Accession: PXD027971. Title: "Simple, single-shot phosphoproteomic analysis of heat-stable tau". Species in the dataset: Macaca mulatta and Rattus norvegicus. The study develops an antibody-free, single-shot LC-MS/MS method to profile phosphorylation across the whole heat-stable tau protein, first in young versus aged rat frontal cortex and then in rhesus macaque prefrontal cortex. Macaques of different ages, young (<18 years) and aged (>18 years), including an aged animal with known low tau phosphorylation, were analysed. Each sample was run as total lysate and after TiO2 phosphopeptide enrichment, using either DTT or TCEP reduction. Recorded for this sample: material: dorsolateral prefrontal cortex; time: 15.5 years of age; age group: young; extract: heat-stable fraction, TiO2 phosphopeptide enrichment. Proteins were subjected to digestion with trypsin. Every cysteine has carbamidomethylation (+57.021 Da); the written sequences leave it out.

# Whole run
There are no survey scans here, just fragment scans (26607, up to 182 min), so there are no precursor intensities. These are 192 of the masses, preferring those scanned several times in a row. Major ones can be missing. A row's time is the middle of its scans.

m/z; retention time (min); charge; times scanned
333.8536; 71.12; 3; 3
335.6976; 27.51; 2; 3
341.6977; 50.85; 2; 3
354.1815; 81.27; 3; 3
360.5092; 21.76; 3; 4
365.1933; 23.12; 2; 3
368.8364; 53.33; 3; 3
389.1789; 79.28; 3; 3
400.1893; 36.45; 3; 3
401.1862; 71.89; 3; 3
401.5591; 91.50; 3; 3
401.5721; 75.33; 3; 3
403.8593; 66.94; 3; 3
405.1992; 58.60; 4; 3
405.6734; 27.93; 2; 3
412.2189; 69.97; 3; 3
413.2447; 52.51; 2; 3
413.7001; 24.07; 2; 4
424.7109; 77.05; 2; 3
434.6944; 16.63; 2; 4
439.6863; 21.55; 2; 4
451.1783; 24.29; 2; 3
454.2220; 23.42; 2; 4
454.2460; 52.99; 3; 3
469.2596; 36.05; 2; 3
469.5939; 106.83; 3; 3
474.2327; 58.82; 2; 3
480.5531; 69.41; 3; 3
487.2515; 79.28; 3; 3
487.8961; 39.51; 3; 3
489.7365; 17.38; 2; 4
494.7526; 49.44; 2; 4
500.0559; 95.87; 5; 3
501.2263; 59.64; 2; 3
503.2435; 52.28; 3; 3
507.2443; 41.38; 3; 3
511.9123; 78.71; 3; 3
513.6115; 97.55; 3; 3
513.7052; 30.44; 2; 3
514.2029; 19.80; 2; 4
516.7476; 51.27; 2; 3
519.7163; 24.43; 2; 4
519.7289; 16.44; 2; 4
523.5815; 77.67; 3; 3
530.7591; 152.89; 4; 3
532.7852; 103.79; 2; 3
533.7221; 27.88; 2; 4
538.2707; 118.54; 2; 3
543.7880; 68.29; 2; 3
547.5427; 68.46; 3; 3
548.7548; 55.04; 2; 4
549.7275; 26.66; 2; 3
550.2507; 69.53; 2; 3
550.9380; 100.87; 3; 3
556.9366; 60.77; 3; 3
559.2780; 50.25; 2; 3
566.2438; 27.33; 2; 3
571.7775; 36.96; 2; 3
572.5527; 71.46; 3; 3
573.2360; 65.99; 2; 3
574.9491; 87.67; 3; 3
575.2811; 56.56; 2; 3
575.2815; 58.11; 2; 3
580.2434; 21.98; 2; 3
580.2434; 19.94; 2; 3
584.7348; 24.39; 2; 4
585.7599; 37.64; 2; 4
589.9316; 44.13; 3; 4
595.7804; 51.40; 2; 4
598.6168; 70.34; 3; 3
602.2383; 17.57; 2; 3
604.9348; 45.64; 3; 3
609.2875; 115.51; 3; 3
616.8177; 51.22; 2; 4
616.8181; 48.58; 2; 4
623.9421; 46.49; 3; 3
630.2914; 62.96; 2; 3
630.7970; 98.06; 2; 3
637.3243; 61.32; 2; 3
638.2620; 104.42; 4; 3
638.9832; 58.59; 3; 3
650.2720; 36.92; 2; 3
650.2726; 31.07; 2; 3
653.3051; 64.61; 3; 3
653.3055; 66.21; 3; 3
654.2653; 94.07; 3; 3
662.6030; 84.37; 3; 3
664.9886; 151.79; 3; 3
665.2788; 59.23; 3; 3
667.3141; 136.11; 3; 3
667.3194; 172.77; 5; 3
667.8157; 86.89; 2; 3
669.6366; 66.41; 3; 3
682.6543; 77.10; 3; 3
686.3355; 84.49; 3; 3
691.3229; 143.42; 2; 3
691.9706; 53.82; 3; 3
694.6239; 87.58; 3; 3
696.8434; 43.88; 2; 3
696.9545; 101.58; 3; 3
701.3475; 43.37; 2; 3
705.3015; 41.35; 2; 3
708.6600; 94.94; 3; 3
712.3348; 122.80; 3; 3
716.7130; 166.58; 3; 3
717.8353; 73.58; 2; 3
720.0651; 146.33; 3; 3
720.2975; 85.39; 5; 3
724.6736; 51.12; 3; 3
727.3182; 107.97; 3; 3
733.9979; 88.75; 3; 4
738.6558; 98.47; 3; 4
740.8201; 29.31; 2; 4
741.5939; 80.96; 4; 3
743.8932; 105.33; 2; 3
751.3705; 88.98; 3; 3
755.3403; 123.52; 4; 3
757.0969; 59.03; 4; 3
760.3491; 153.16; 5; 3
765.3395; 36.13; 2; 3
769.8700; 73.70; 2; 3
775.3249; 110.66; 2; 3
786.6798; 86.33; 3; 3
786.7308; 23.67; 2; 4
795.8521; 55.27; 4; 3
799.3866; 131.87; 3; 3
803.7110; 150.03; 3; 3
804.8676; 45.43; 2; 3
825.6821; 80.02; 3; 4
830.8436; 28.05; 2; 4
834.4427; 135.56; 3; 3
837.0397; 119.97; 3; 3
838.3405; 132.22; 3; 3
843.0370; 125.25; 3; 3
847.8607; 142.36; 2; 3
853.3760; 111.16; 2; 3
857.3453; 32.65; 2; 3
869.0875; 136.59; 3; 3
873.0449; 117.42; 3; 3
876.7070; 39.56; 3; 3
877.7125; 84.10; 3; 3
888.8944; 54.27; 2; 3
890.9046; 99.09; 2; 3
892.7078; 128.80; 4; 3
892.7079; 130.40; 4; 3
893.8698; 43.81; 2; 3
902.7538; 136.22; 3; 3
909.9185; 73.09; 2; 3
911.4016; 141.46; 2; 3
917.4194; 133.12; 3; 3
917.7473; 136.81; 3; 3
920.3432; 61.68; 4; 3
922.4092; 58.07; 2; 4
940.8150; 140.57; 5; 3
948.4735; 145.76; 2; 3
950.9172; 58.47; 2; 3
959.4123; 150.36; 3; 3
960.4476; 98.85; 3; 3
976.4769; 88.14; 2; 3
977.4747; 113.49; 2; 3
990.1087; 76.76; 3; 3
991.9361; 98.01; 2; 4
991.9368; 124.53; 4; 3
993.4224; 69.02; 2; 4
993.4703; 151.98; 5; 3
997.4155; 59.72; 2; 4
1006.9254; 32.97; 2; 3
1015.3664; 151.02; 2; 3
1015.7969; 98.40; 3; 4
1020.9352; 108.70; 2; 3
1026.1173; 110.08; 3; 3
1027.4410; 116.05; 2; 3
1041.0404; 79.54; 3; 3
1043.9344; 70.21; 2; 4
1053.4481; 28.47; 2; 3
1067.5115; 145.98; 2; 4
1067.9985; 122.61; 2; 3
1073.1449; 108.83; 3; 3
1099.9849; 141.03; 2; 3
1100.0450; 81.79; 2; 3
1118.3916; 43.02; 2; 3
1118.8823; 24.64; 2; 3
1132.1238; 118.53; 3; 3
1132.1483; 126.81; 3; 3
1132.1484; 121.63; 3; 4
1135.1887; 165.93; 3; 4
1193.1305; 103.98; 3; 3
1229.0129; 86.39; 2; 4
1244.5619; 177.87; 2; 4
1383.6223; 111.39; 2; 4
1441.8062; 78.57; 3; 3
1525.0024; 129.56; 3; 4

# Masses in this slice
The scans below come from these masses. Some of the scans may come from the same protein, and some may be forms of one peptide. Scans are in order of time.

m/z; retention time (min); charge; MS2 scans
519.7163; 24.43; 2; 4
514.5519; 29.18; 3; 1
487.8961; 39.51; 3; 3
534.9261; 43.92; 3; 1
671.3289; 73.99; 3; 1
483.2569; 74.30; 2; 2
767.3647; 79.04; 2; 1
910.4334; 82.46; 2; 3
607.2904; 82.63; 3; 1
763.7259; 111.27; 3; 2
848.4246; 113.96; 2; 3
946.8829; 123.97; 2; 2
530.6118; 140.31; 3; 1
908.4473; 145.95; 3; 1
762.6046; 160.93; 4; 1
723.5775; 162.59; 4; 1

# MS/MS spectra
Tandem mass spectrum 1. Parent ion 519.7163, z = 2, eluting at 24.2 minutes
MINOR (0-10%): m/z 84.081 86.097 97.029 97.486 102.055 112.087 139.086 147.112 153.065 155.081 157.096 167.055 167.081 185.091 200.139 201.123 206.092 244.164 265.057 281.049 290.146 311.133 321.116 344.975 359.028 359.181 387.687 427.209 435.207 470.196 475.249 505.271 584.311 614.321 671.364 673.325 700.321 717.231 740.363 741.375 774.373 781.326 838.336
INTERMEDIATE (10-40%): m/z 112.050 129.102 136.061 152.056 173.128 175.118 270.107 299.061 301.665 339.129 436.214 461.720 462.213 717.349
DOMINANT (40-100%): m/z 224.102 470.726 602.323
Potential peptides:
1) S[Phospho]PGDPSKDR (prob. 99%)
Ions assigned: 84.081 is K-NH3 immonium, 112.087 is R-NH3 immonium, 155.081 is internal PG, 157.096 is internal PS-CO, 167.081 is b2-H3PO4, 175.118 is y1, 185.091 is internal PS, 224.102 is b3-H3PO4, 265.057 is b2, 270.107 is internal PGD, 290.146 is y2, 301.665 is y5^2, 339.129 is b4-H3PO4, 359.181 is y6^2, 387.687 is y7^2, 427.209 is y8-H2O^2, 436.214 is y8^2, 470.726 is prec-H3PO4^2, 505.271 is y4, 584.311 is y5-H2O, 602.323 is y5, 700.321 is y6-NH3, 717.349 is y6, 774.373 is y7

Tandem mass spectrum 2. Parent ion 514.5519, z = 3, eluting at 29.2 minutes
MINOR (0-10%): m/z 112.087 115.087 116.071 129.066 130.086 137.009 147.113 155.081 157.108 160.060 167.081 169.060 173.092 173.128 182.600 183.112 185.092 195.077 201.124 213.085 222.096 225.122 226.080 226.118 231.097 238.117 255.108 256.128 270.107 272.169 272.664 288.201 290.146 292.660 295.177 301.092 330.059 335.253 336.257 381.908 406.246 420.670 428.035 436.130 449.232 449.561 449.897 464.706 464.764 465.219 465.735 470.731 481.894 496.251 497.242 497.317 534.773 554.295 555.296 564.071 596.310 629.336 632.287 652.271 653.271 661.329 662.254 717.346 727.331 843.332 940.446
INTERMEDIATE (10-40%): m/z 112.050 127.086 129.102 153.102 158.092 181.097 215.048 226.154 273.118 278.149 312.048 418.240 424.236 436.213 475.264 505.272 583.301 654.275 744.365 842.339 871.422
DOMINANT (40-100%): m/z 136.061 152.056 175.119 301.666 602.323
Relative to scan 1, this peptide measures about 503.22 Da heavier. Recurring here: scan 1's y1, y2, y4, y5, y5^2, y6 and y8^2.
Potential peptides:
1) T[Phospho]PPKS[Phospho]PGDPSKDR (prob. 99%)
Ions assigned: 112.087 is R-NH3 immonium, 127.086 is internal PG-CO, 155.081 is internal PG, 157.108 is y1-H2O, 158.092 is y1-NH3, 167.081 is internal PS-H2O, 175.119 is y1, 181.097 is b2-H3PO4, 185.092 is internal PS, 213.085 is internal DP, 226.154 is internal PK, 270.107 is internal PGD, 273.118 is y2-NH3, 278.149 is b3-H3PO4, 290.146 is y2, 292.660 is y5-H2O^2, 301.666 is y5^2, 406.246 is b4-H3PO4, 418.240 is y3, 436.213 is y8^2, 470.731 is y9-H3PO4^2, 481.894 is prec-H3PO4^3, 505.272 is y4, 534.773 is y10-H3PO4^2, 583.301 is y11-H3PO4^2, 602.323 is y5, 632.287 is y11^2, 662.254 is internal PKS[Phospho]PGD, 717.346 is y6, 842.339 is b8-H3PO4, 871.422 is y8, 940.446 is y9-H3PO4

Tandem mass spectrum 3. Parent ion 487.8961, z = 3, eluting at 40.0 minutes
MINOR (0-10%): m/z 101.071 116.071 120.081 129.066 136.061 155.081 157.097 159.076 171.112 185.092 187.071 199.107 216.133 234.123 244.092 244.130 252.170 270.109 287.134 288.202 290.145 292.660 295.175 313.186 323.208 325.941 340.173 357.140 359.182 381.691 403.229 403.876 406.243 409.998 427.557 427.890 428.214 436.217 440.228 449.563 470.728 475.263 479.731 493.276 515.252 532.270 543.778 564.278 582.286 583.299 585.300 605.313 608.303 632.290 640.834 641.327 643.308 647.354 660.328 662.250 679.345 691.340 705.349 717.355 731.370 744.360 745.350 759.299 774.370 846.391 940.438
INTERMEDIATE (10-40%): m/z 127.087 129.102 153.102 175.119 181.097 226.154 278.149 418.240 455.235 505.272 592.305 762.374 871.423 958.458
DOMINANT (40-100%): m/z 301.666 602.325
Relative to scan 2, this peptide measures about 79.97 Da lighter. Shared peaks include scan 2's y2, y3, y4, y5, y5^2, y6, y8 and y8^2. Shifted by that mass, divided by the ion's charge: that scan's y11^2 to 592.305.
Potential peptides:
1) T[Phospho]PPKSPGDPSKDR (prob. 99%)
Ions assigned: 127.087 is internal PG-CO, 155.081 is internal PG, 157.097 is internal SP-CO, 175.119 is y1, 181.097 is b2-H3PO4, 185.092 is internal SP, 216.133 is internal KS, 226.154 is internal PK, 244.130 is internal KD, 270.109 is internal PGD, 278.149 is b3-H3PO4, 290.145 is y2, 292.660 is y5-H2O^2, 295.175 is internal PKS-H2O, 301.666 is y5^2, 313.186 is internal PKS, 323.208 is internal PPK, 357.140 is internal SPGD, 359.182 is y6^2, 381.691 is b8-H3PO4^2, 406.243 is b4-H3PO4, 418.240 is y3, 427.557 is y12^3, 427.890 is y12^3 isotope, 428.214 is internal DPSK, 436.217 is y8^2, 455.235 is prec-H3PO4^3, 470.728 is y9-H2O^2, 479.731 is y9^2, 493.276 is b5-H3PO4, 505.272 is y4, 543.778 is y10^2, 582.286 is internal PKSPGD, 583.299 is y11-H2O^2, 585.300 is y5-NH3, 592.305 is y11^2, 602.325 is y5, 640.834 is y12^2, 647.354 is b7-H3PO4, 717.355 is y6, 762.374 is b8-H3PO4, 774.370 is y7, 871.423 is y8, 940.438 is y9-H2O, 958.458 is y9

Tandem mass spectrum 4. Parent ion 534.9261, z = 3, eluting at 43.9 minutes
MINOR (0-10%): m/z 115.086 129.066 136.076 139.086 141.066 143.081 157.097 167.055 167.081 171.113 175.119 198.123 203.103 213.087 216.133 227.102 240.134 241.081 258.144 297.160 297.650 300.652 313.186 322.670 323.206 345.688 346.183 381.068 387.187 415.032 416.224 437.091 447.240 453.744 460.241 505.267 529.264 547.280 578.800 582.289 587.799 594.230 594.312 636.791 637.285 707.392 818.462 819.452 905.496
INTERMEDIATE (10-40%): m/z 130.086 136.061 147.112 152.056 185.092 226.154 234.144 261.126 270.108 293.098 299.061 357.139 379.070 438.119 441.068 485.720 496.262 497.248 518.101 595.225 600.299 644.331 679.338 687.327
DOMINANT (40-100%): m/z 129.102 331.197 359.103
Potential peptides:
1) AANRT[Phospho]PPKSPGDPSK (prob. 99%)
Ions assigned: 115.086 is a2, 129.102 is y1-H2O, 130.086 is y1-NH3, 143.081 is b2, 147.112 is y1, 157.097 is y3-H2O^2, 216.133 is y2-H2O, 234.144 is y2, 270.108 is internal PGD, 297.160 is b6-H3PO4^2, 300.652 is y6^2, 313.186 is y3-H2O, 323.206 is internal PPK, 331.197 is y3, 345.688 is b7-H3PO4^2, 357.139 is internal SPGD, 496.262 is b5-H3PO4, 505.267 is y10^2, 582.289 is y6-H2O, 587.799 is b12-H3PO4^2, 600.299 is y6, 636.791 is b12^2, 687.327 is y7, 818.462 is b8-H3PO4, 905.496 is b9-H3PO4

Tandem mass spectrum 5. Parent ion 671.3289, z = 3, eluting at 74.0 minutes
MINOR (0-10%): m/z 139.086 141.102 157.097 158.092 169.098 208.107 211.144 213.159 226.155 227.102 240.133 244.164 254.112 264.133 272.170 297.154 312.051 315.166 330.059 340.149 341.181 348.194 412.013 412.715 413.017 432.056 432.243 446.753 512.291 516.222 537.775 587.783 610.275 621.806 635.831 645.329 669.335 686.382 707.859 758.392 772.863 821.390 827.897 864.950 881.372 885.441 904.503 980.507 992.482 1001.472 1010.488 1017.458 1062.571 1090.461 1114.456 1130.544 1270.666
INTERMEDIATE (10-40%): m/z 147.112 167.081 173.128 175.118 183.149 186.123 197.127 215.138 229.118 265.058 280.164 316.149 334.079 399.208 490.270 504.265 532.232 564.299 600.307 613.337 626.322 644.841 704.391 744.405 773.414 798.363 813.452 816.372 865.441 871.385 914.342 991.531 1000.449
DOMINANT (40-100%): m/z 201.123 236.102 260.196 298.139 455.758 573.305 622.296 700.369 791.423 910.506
Potential peptides:
1) GKGGVTGS[Phospho]PEASISGSKGDLK (prob. 98%)
Ions assigned: 147.112 is y1, 169.098 is b2-NH3, 186.123 is b2, 260.196 is y2, 298.139 is internal PEA, 315.166 is internal GGVT, 432.243 is y4, 626.322 is b8-H3PO4, 635.831 is y13-H2O^2, 644.841 is y13^2, 686.382 is y7-H2O, 704.391 is y7, 707.859 is y15-H3PO4^2, 758.392 is y16-H3PO4^2, 773.414 is y8-H2O, 791.423 is y8, 798.363 is y16-H2O^2, 827.897 is b19-H3PO4^2, 904.503 is y9, 991.531 is y10, 1010.488 is b12-H3PO4, 1062.571 is y11, 1090.461 is b12-H2O, 1270.666 is y13-H2O

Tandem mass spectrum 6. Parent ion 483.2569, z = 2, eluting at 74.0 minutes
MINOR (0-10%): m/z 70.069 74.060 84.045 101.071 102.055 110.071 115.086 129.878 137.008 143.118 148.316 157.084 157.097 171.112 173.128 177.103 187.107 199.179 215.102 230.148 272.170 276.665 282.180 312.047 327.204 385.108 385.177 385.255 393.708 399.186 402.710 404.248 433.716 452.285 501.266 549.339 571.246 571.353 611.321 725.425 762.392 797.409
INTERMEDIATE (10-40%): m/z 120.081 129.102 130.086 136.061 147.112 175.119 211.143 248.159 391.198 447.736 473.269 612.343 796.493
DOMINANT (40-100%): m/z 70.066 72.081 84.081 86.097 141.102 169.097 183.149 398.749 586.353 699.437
Potential peptides:
1) APIIS[Phospho]GVTK (prob. 99%)
Ions assigned: 70.066 is P immonium, 72.081 is V immonium, 74.060 is T immonium, 84.081 is K-NH3 immonium, 86.097 is L/I immonium, 129.102 is y1-H2O, 130.086 is y1-NH3, 141.102 is a2, 147.112 is y1, 157.097 is internal GV, 169.097 is b2, 183.149 is internal PI-CO, 211.143 is internal PI, 230.148 is y2-H2O, 248.159 is y2, 282.180 is b3, 398.749 is y8-H3PO4^2, 404.248 is y4, 447.736 is y8^2, 473.269 is y5-H3PO4, 571.246 is y5, 586.353 is y6-H3PO4, 699.437 is y7-H3PO4, 796.493 is y8-H3PO4, 797.409 is y7

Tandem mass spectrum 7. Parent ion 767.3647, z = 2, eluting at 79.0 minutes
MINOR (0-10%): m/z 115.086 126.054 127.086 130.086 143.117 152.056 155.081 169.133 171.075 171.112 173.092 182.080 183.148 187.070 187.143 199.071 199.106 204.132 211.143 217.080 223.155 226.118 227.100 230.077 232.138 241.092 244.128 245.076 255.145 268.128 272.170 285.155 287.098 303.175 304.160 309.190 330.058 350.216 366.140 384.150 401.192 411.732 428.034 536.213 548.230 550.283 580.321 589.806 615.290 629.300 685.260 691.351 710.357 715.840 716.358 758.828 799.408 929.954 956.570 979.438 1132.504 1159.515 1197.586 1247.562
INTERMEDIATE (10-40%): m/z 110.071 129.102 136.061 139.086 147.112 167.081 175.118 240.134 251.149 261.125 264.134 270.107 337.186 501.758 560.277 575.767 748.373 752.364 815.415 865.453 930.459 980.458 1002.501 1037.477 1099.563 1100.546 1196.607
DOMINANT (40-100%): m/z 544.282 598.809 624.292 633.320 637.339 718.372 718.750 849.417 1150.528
Potential peptides:
1) AVS[Phospho]PPHLDGPPNPR (prob. 99%)
Ions assigned: 110.071 is H immonium, 143.117 is a2, 171.112 is b2, 175.118 is y1, 240.134 is b3-H3PO4, 255.145 is y2-NH3, 270.107 is internal DGP, 272.170 is y2, 337.186 is b4-H3PO4, 501.758 is y9^2, 550.283 is y10^2, 560.277 is internal PPHLD, 580.321 is y5, 589.806 is y11-H2O^2, 598.809 is y11^2, 633.320 is y12-H3PO4^2, 637.339 is y6, 718.372 is prec-H3PO4^2, 752.364 is y7, 799.408 is b8-H3PO4, 865.453 is y8, 1002.501 is y9, 1099.563 is y10, 1196.607 is y11

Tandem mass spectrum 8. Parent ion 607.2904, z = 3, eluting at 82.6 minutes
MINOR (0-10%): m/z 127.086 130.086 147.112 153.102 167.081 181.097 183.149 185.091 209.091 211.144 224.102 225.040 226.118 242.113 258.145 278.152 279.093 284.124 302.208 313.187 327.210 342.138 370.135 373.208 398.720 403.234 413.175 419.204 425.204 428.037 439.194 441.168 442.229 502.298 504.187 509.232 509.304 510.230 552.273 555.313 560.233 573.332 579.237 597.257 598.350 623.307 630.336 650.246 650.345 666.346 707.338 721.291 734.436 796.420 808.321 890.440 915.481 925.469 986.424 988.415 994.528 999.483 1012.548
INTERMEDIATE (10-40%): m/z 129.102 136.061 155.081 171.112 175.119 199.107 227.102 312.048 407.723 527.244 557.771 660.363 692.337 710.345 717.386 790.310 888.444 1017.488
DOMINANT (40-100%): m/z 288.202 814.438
Potential peptides:
1) LPS[Phospho]GSGAASPTPGSAVDIR (prob. 65%)
2) LPSGS[Phospho]GAASPTPGSAVDIR (prob. 30%)
Positional isomers that this scan does not fully resolve.
Ions assigned (top candidate): 127.086 is internal PG-CO, 155.081 is internal PG, 167.081 is internal SP-H2O, 171.112 is internal AV, 175.119 is y1, 181.097 is internal PT-H2O, 183.149 is a2, 185.091 is internal SP, 199.107 is internal PT, 211.144 is b2, 224.102 is internal PGS-H2O, 242.113 is internal PGS, 258.145 is internal SAV, 288.202 is y2, 398.720 is y8-H2O^2, 403.234 is y3, 407.723 is y8^2, 502.298 is y4, 504.187 is b5-H2O, 527.244 is internal PGSAVD, 552.273 is b7-H3PO4, 573.332 is y5, 623.307 is b8-H3PO4, 650.246 is b7, 660.363 is y6, 710.345 is b9-H3PO4, 717.386 is y7, 721.291 is b8, 790.310 is b9-H2O, 796.420 is y8-H2O, 808.321 is b9, 814.438 is y8, 915.481 is y9, 988.415 is b11-H2O, 994.528 is y10-H2O, 1012.548 is y10

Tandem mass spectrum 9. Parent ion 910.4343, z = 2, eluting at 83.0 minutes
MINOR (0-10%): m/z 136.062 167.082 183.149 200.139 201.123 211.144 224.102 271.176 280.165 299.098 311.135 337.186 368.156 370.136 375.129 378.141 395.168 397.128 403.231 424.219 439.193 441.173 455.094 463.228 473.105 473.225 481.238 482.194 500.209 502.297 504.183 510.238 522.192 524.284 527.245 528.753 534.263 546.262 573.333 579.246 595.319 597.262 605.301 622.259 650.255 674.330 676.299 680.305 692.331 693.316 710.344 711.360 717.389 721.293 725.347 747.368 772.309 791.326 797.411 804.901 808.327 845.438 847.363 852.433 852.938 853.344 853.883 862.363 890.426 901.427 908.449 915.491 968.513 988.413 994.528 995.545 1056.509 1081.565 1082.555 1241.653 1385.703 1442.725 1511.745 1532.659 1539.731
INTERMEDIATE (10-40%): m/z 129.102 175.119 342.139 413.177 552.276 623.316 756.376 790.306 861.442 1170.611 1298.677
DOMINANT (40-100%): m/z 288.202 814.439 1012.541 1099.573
Potential peptides:
1) LPS[Phospho]GSGAASPTPGSAVDIR (prob. 99%)
Ions assigned: 175.119 is y1, 183.149 is a2, 211.144 is b2, 271.176 is y2-NH3, 280.165 is b3-H3PO4, 288.202 is y2, 337.186 is b4-H3PO4, 378.141 is b3, 403.231 is y3, 424.219 is b5-H3PO4, 481.238 is b6-H3PO4, 502.297 is y4, 504.183 is b5-H2O, 522.192 is b5, 527.245 is internal PGSAVD, 552.276 is b7-H3PO4, 573.333 is y5, 622.259 is a7, 623.316 is b8-H3PO4, 650.255 is b7, 710.344 is b9-H3PO4, 717.389 is y7, 721.293 is b8, 756.376 is y17-H3PO4^2, 790.306 is b9-H2O, 797.411 is y8-NH3, 804.901 is y18-H3PO4^2, 808.327 is b9, 814.439 is y8, 853.883 is y18^2, 861.442 is prec-H3PO4^2, 901.427 is prec-H2O^2, 908.449 is b11-H3PO4, 915.491 is y9, 988.413 is b11-H2O, 994.528 is y10-H2O, 1012.541 is y10, 1081.565 is y11-H2O, 1082.555 is y11-NH3, 1099.573 is y11, 1170.611 is y12, 1241.653 is y13, 1298.677 is y14, 1385.703 is y15, 1442.725 is y16, 1511.745 is y17-H3PO4, 1532.659 is b17

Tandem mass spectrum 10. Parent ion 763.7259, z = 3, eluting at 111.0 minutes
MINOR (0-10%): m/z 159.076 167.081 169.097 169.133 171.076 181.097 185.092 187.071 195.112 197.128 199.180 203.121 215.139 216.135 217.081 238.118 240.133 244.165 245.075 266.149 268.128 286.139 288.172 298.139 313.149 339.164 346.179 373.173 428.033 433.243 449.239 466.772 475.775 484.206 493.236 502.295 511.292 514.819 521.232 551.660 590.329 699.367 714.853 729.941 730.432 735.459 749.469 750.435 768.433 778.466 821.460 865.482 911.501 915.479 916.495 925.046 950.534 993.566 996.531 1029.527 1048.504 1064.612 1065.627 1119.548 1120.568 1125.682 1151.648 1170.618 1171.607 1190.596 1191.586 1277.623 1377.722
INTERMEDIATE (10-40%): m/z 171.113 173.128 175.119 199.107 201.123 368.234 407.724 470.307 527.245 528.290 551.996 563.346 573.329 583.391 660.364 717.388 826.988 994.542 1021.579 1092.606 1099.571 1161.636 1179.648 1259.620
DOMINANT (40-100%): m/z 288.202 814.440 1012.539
Relative to scan 9, this peptide measures about 469.30 Da heavier. Shared peaks include scan 9's y4, y5, y7, y8, y9, y10, y11 and y12. Shifted by that mass: that scan's b7 to 1119.548 (b11 here), b8 to 1190.596 (b12 here), b9 to 1277.623 (b13 here).
Potential peptides:
1) TVIRLPS[Phospho]GSGAASPTPGSAVDIR (prob. 60%)
2) TVIRLPSGS[Phospho]GAASPTPGSAVDIR (prob. 40%)
Positional isomers that this scan does not fully resolve.
Ions assigned (top candidate): 159.076 is internal AS, 167.081 is internal SP-H2O, 171.113 is internal AV, 173.128 is a2, 175.119 is y1, 181.097 is internal PT-H2O, 185.092 is internal SP, 199.107 is internal PT, 201.123 is b2, 268.128 is internal SPT-H2O, 286.139 is internal SPT, 288.202 is y2, 313.149 is internal PGSA, 373.173 is internal SAVD, 407.724 is y8^2, 449.239 is y9-H2O^2, 470.307 is b4, 475.775 is b10-H3PO4^2, 502.295 is y4, 511.292 is b11-H3PO4^2, 527.245 is internal PGSAVD, 573.329 is y5, 583.391 is b5, 590.329 is b13-H3PO4^2, 660.364 is y6, 717.388 is y7, 749.469 is b7-H3PO4, 814.440 is y8, 915.479 is y9, 950.534 is b10-H3PO4, 1012.539 is y10, 1021.579 is b11-H3PO4, 1092.606 is b12-H3PO4, 1099.571 is y11, 1119.548 is b11, 1170.618 is y12, 1179.648 is b13-H3PO4, 1190.596 is b12, 1259.620 is b13-H2O, 1277.623 is b13

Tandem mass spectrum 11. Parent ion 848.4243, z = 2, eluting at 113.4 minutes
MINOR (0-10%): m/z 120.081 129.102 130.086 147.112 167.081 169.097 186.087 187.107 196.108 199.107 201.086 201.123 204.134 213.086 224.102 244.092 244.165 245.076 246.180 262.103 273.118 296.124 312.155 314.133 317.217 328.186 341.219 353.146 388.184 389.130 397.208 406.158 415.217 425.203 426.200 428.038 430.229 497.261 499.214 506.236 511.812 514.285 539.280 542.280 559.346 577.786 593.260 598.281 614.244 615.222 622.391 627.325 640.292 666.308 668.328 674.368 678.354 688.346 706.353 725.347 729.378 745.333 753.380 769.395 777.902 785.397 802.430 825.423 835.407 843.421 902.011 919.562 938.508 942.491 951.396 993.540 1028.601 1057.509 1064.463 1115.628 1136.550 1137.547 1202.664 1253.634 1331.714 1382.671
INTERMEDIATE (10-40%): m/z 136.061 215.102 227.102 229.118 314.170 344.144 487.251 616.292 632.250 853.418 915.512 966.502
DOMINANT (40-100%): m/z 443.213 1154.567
Potential peptides: no confident match

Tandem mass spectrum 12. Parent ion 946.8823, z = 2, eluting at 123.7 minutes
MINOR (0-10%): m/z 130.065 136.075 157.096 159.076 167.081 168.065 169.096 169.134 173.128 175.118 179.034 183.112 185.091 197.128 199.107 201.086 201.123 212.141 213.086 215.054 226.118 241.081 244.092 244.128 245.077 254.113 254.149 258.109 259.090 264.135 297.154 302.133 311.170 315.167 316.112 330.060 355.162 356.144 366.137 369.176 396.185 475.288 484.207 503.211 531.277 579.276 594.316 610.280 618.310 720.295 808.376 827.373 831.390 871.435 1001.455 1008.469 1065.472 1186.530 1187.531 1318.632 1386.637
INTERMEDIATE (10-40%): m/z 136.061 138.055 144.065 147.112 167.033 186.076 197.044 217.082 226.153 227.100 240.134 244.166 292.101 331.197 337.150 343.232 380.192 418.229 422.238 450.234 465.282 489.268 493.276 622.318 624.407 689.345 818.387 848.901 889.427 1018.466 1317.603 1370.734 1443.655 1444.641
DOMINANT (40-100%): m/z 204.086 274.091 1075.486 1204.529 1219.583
Potential peptides:
1) AS[Phospho]LGS[Phospho]LEGEAEAEASSPK (prob. 99%)
Ions assigned: 147.112 is y1, 226.153 is y2-H2O, 244.166 is y2, 254.149 is b3-H3PO4, 258.109 is internal GEA, 311.170 is b4-H3PO4, 316.112 is internal EGE, 331.197 is y3, 418.229 is y4, 489.268 is y5, 618.310 is y6, 689.345 is y7, 720.295 is b7-H3PO4, 818.387 is y8, 889.427 is y9, 1018.466 is y10, 1075.486 is y11, 1204.529 is y12, 1317.603 is y13, 1386.637 is y14-H3PO4, 1443.655 is y15-H3PO4

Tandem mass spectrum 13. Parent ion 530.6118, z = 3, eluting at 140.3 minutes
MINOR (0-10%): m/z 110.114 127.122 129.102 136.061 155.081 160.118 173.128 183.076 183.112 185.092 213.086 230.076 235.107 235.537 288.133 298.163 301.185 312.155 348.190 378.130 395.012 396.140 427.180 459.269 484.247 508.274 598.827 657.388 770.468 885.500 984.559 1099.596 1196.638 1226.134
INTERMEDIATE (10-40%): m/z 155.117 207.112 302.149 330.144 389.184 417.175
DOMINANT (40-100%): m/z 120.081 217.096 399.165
Potential peptides:
1) IS[Phospho]IPDVDLDLKGPK (prob. 90%)
Ions assigned: 129.102 is y1-H2O, 183.112 is b2-H3PO4, 301.185 is y3, 508.274 is b5-H3PO4, 598.827 is y11^2, 657.388 is y6, 770.468 is y7, 885.500 is y8, 984.559 is y9, 1099.596 is y10, 1196.638 is y11

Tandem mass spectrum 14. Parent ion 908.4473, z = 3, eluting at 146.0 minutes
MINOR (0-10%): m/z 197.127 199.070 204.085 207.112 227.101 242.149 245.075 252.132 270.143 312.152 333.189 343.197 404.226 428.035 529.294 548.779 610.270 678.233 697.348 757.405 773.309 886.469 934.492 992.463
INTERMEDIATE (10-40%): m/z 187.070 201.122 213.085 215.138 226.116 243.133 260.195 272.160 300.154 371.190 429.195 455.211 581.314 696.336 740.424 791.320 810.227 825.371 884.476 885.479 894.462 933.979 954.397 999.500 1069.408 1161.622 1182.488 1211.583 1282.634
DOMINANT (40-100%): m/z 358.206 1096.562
Potential peptides:
1) LEGELQAPDLELSS[Phospho]PGIHVEGPDIK (prob. 75%)
2) LEGELQAPDLELS[Phospho]SPGIHVEGPDIK (prob. 15%)
Positional isomers that this scan does not fully resolve.
Ions assigned (top candidate): 215.138 is a2, 243.133 is b2, 260.195 is y2, 272.160 is a3, 300.154 is b3, 371.190 is internal ELQ, 429.195 is b4, 455.211 is internal PDLE, 529.294 is y5, 581.314 is y11^2, 757.405 is y7, 894.462 is y8, 1161.622 is y11

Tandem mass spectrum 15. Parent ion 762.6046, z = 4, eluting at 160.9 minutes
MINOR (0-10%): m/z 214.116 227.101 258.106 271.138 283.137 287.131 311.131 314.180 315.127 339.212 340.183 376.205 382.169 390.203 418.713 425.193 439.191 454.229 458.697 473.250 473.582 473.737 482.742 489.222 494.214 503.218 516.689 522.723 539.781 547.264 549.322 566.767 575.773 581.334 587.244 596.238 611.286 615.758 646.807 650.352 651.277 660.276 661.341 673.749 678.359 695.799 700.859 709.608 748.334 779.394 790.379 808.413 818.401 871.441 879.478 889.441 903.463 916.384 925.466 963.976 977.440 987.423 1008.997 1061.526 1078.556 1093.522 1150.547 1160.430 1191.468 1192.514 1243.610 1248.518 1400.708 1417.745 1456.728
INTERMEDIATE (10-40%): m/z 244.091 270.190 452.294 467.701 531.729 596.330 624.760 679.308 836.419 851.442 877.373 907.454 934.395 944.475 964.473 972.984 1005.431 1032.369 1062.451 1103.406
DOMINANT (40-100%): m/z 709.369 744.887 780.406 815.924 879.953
Potential peptides:
1) RLS[Phospho]LES[Phospho]EGAGEGAAAAPELSALEEAFRR (prob. 99%)
Ions assigned: 214.116 is internal AAA, 227.101 is internal PE, 244.091 is internal GEG, 258.106 is internal EGA, 270.190 is b2, 271.138 is internal GAAA, 315.127 is internal EGAG, 339.212 is b3-H3PO4, 340.183 is internal PEL, 439.191 is b7-H3PO4^2, 452.294 is b4-H3PO4, 467.701 is b8-H3PO4^2, 473.250 is y12^3, 473.582 is y12^3 isotope, 503.218 is b9-H3PO4^2, 516.689 is b8^2, 531.729 is b10-H3PO4^2, 539.781 is y9^2, 549.322 is y4, 581.334 is b5-H3PO4, 624.760 is b12-H3PO4^2, 660.276 is b13-H3PO4^2, 661.341 is y5-NH3, 673.749 is b12^2, 678.359 is y5, 679.308 is b5, 695.799 is b14-H3PO4^2, 700.859 is y12-NH3^2, 709.369 is y12^2, 744.887 is y13^2, 748.334 is b6-H3PO4, 780.406 is y14^2, 790.379 is y6-NH3, 815.924 is y15^2, 851.442 is y16^2, 871.441 is y17-NH3^2, 877.373 is b7-H3PO4, 879.953 is y17^2, 903.463 is y7-NH3, 934.395 is b8-H3PO4, 944.475 is y18^2, 963.976 is y19-H2O^2, 964.473 is y19-NH3^2, 972.984 is y19^2, 1005.431 is b9-H3PO4, 1032.369 is b8, 1061.526 is y9-NH3, 1062.451 is b10-H3PO4, 1078.556 is y9, 1103.406 is b9, 1160.430 is b10, 1248.518 is b12-H3PO4, 1400.708 is y12-NH3

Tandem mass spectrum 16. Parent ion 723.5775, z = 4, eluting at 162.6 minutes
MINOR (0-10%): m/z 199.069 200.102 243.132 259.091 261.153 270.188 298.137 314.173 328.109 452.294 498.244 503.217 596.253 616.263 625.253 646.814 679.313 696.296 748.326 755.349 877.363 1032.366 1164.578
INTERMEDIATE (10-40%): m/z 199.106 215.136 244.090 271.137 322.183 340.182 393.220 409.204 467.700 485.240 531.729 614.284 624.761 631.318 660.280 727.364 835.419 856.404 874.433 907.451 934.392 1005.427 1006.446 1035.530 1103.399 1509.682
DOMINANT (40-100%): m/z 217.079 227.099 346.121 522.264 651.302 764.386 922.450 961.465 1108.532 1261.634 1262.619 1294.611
Relative to scan 15, the neutral mass is about 156.11 Da lighter. Recurring here: that scan's b2, b5, b8 and b9. Shifted by that mass, divided by the ion's charge: that scan's y4 to 393.220 (y3 here), y9 to 922.450 (y8 here), y12^2 to 631.318 (y11^2 here).
Potential peptides:
1) RLS[Phospho]LES[Phospho]EGAGEGAAAAPELSALEEAFR (prob. 99%)
Ions assigned: 199.106 is internal PE-CO, 200.102 is internal GAA, 215.136 is internal LE-CO, 227.099 is internal PE, 243.132 is internal LE, 244.090 is internal GEG, 259.091 is internal EE, 270.188 is b2, 271.137 is internal GAAA, 298.137 is internal APE, 322.183 is y2, 340.182 is internal PEL, 393.220 is y3, 409.204 is y7-H2O^2, 452.294 is b4-H3PO4, 467.700 is b8-H3PO4^2, 503.217 is b9-H3PO4^2, 522.264 is y4, 531.729 is b10-H3PO4^2, 596.253 is b11-H3PO4^2, 624.761 is b12-H3PO4^2, 631.318 is y11^2, 651.302 is y5, 660.280 is b13-H3PO4^2, 679.313 is b5, 748.326 is b6-H3PO4, 764.386 is y6, 835.419 is y7, 877.363 is b7-H3PO4, 922.450 is y8, 934.392 is b8-H3PO4, 1005.427 is b9-H3PO4, 1032.366 is b8, 1035.530 is y9, 1103.399 is b9, 1164.578 is y10, 1261.634 is y11

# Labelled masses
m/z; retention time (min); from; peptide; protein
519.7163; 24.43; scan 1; S[Phospho]PGDPSKDR; TPPP
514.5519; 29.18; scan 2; T[Phospho]PPKS[Phospho]PGDPSKDR; TPPP
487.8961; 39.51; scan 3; T[Phospho]PPKSPGDPSKDR; TPPP
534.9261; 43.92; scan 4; AANRT[Phospho]PPKSPGDPSK; TPPP
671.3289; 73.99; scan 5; GKGGVTGS[Phospho]PEASISGSKGDLK; AHNAK
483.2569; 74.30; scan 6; APIIS[Phospho]GVTK; TPPP
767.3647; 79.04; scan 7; AVS[Phospho]PPHLDGPPNPR; Protein PML (G7NHK9)
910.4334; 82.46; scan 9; LPS[Phospho]GSGAASPTPGSAVDIR; AHNAK
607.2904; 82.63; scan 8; LPS[Phospho]GSGAASPTPGSAVDIR (site uncertain); AHNAK
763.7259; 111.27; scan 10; TVIRLPS[Phospho]GSGAASPTPGSAVDIR (site uncertain); AHNAK
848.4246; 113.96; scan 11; not assigned; -
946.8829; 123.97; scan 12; AS[Phospho]LGS[Phospho]LEGEAEAEASSPK; AHNAK
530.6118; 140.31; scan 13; IS[Phospho]IPDVDLDLKGPK; AHNAK
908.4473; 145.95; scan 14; LEGELQAPDLELSS[Phospho]PGIHVEGPDIK (site uncertain); AHNAK
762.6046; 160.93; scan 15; RLS[Phospho]LES[Phospho]EGAGEGAAAAPELSALEEAFRR; TPPP
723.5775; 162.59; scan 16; RLS[Phospho]LES[Phospho]EGAGEGAAAAPELSALEEAFR; TPPP

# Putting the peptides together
- Scans 1, 2, 3, 4, 6, 15 and 16: 6 peptides of Tubulin polymerization-promoting protein (TPPP, F6YD17). These scans cover residues 10-26, 30-57 and 148-156 of its 219 residues.
- Scans 5, 8, 9, 10, 12, 13 and 14: 6 peptides of AHNAK nucleoprotein (AHNAK, F6S2X3). These scans cover residues 205-227, 4784-4797, 5048-5072, 5659-5679 and 5683-5700 of its 5825 residues.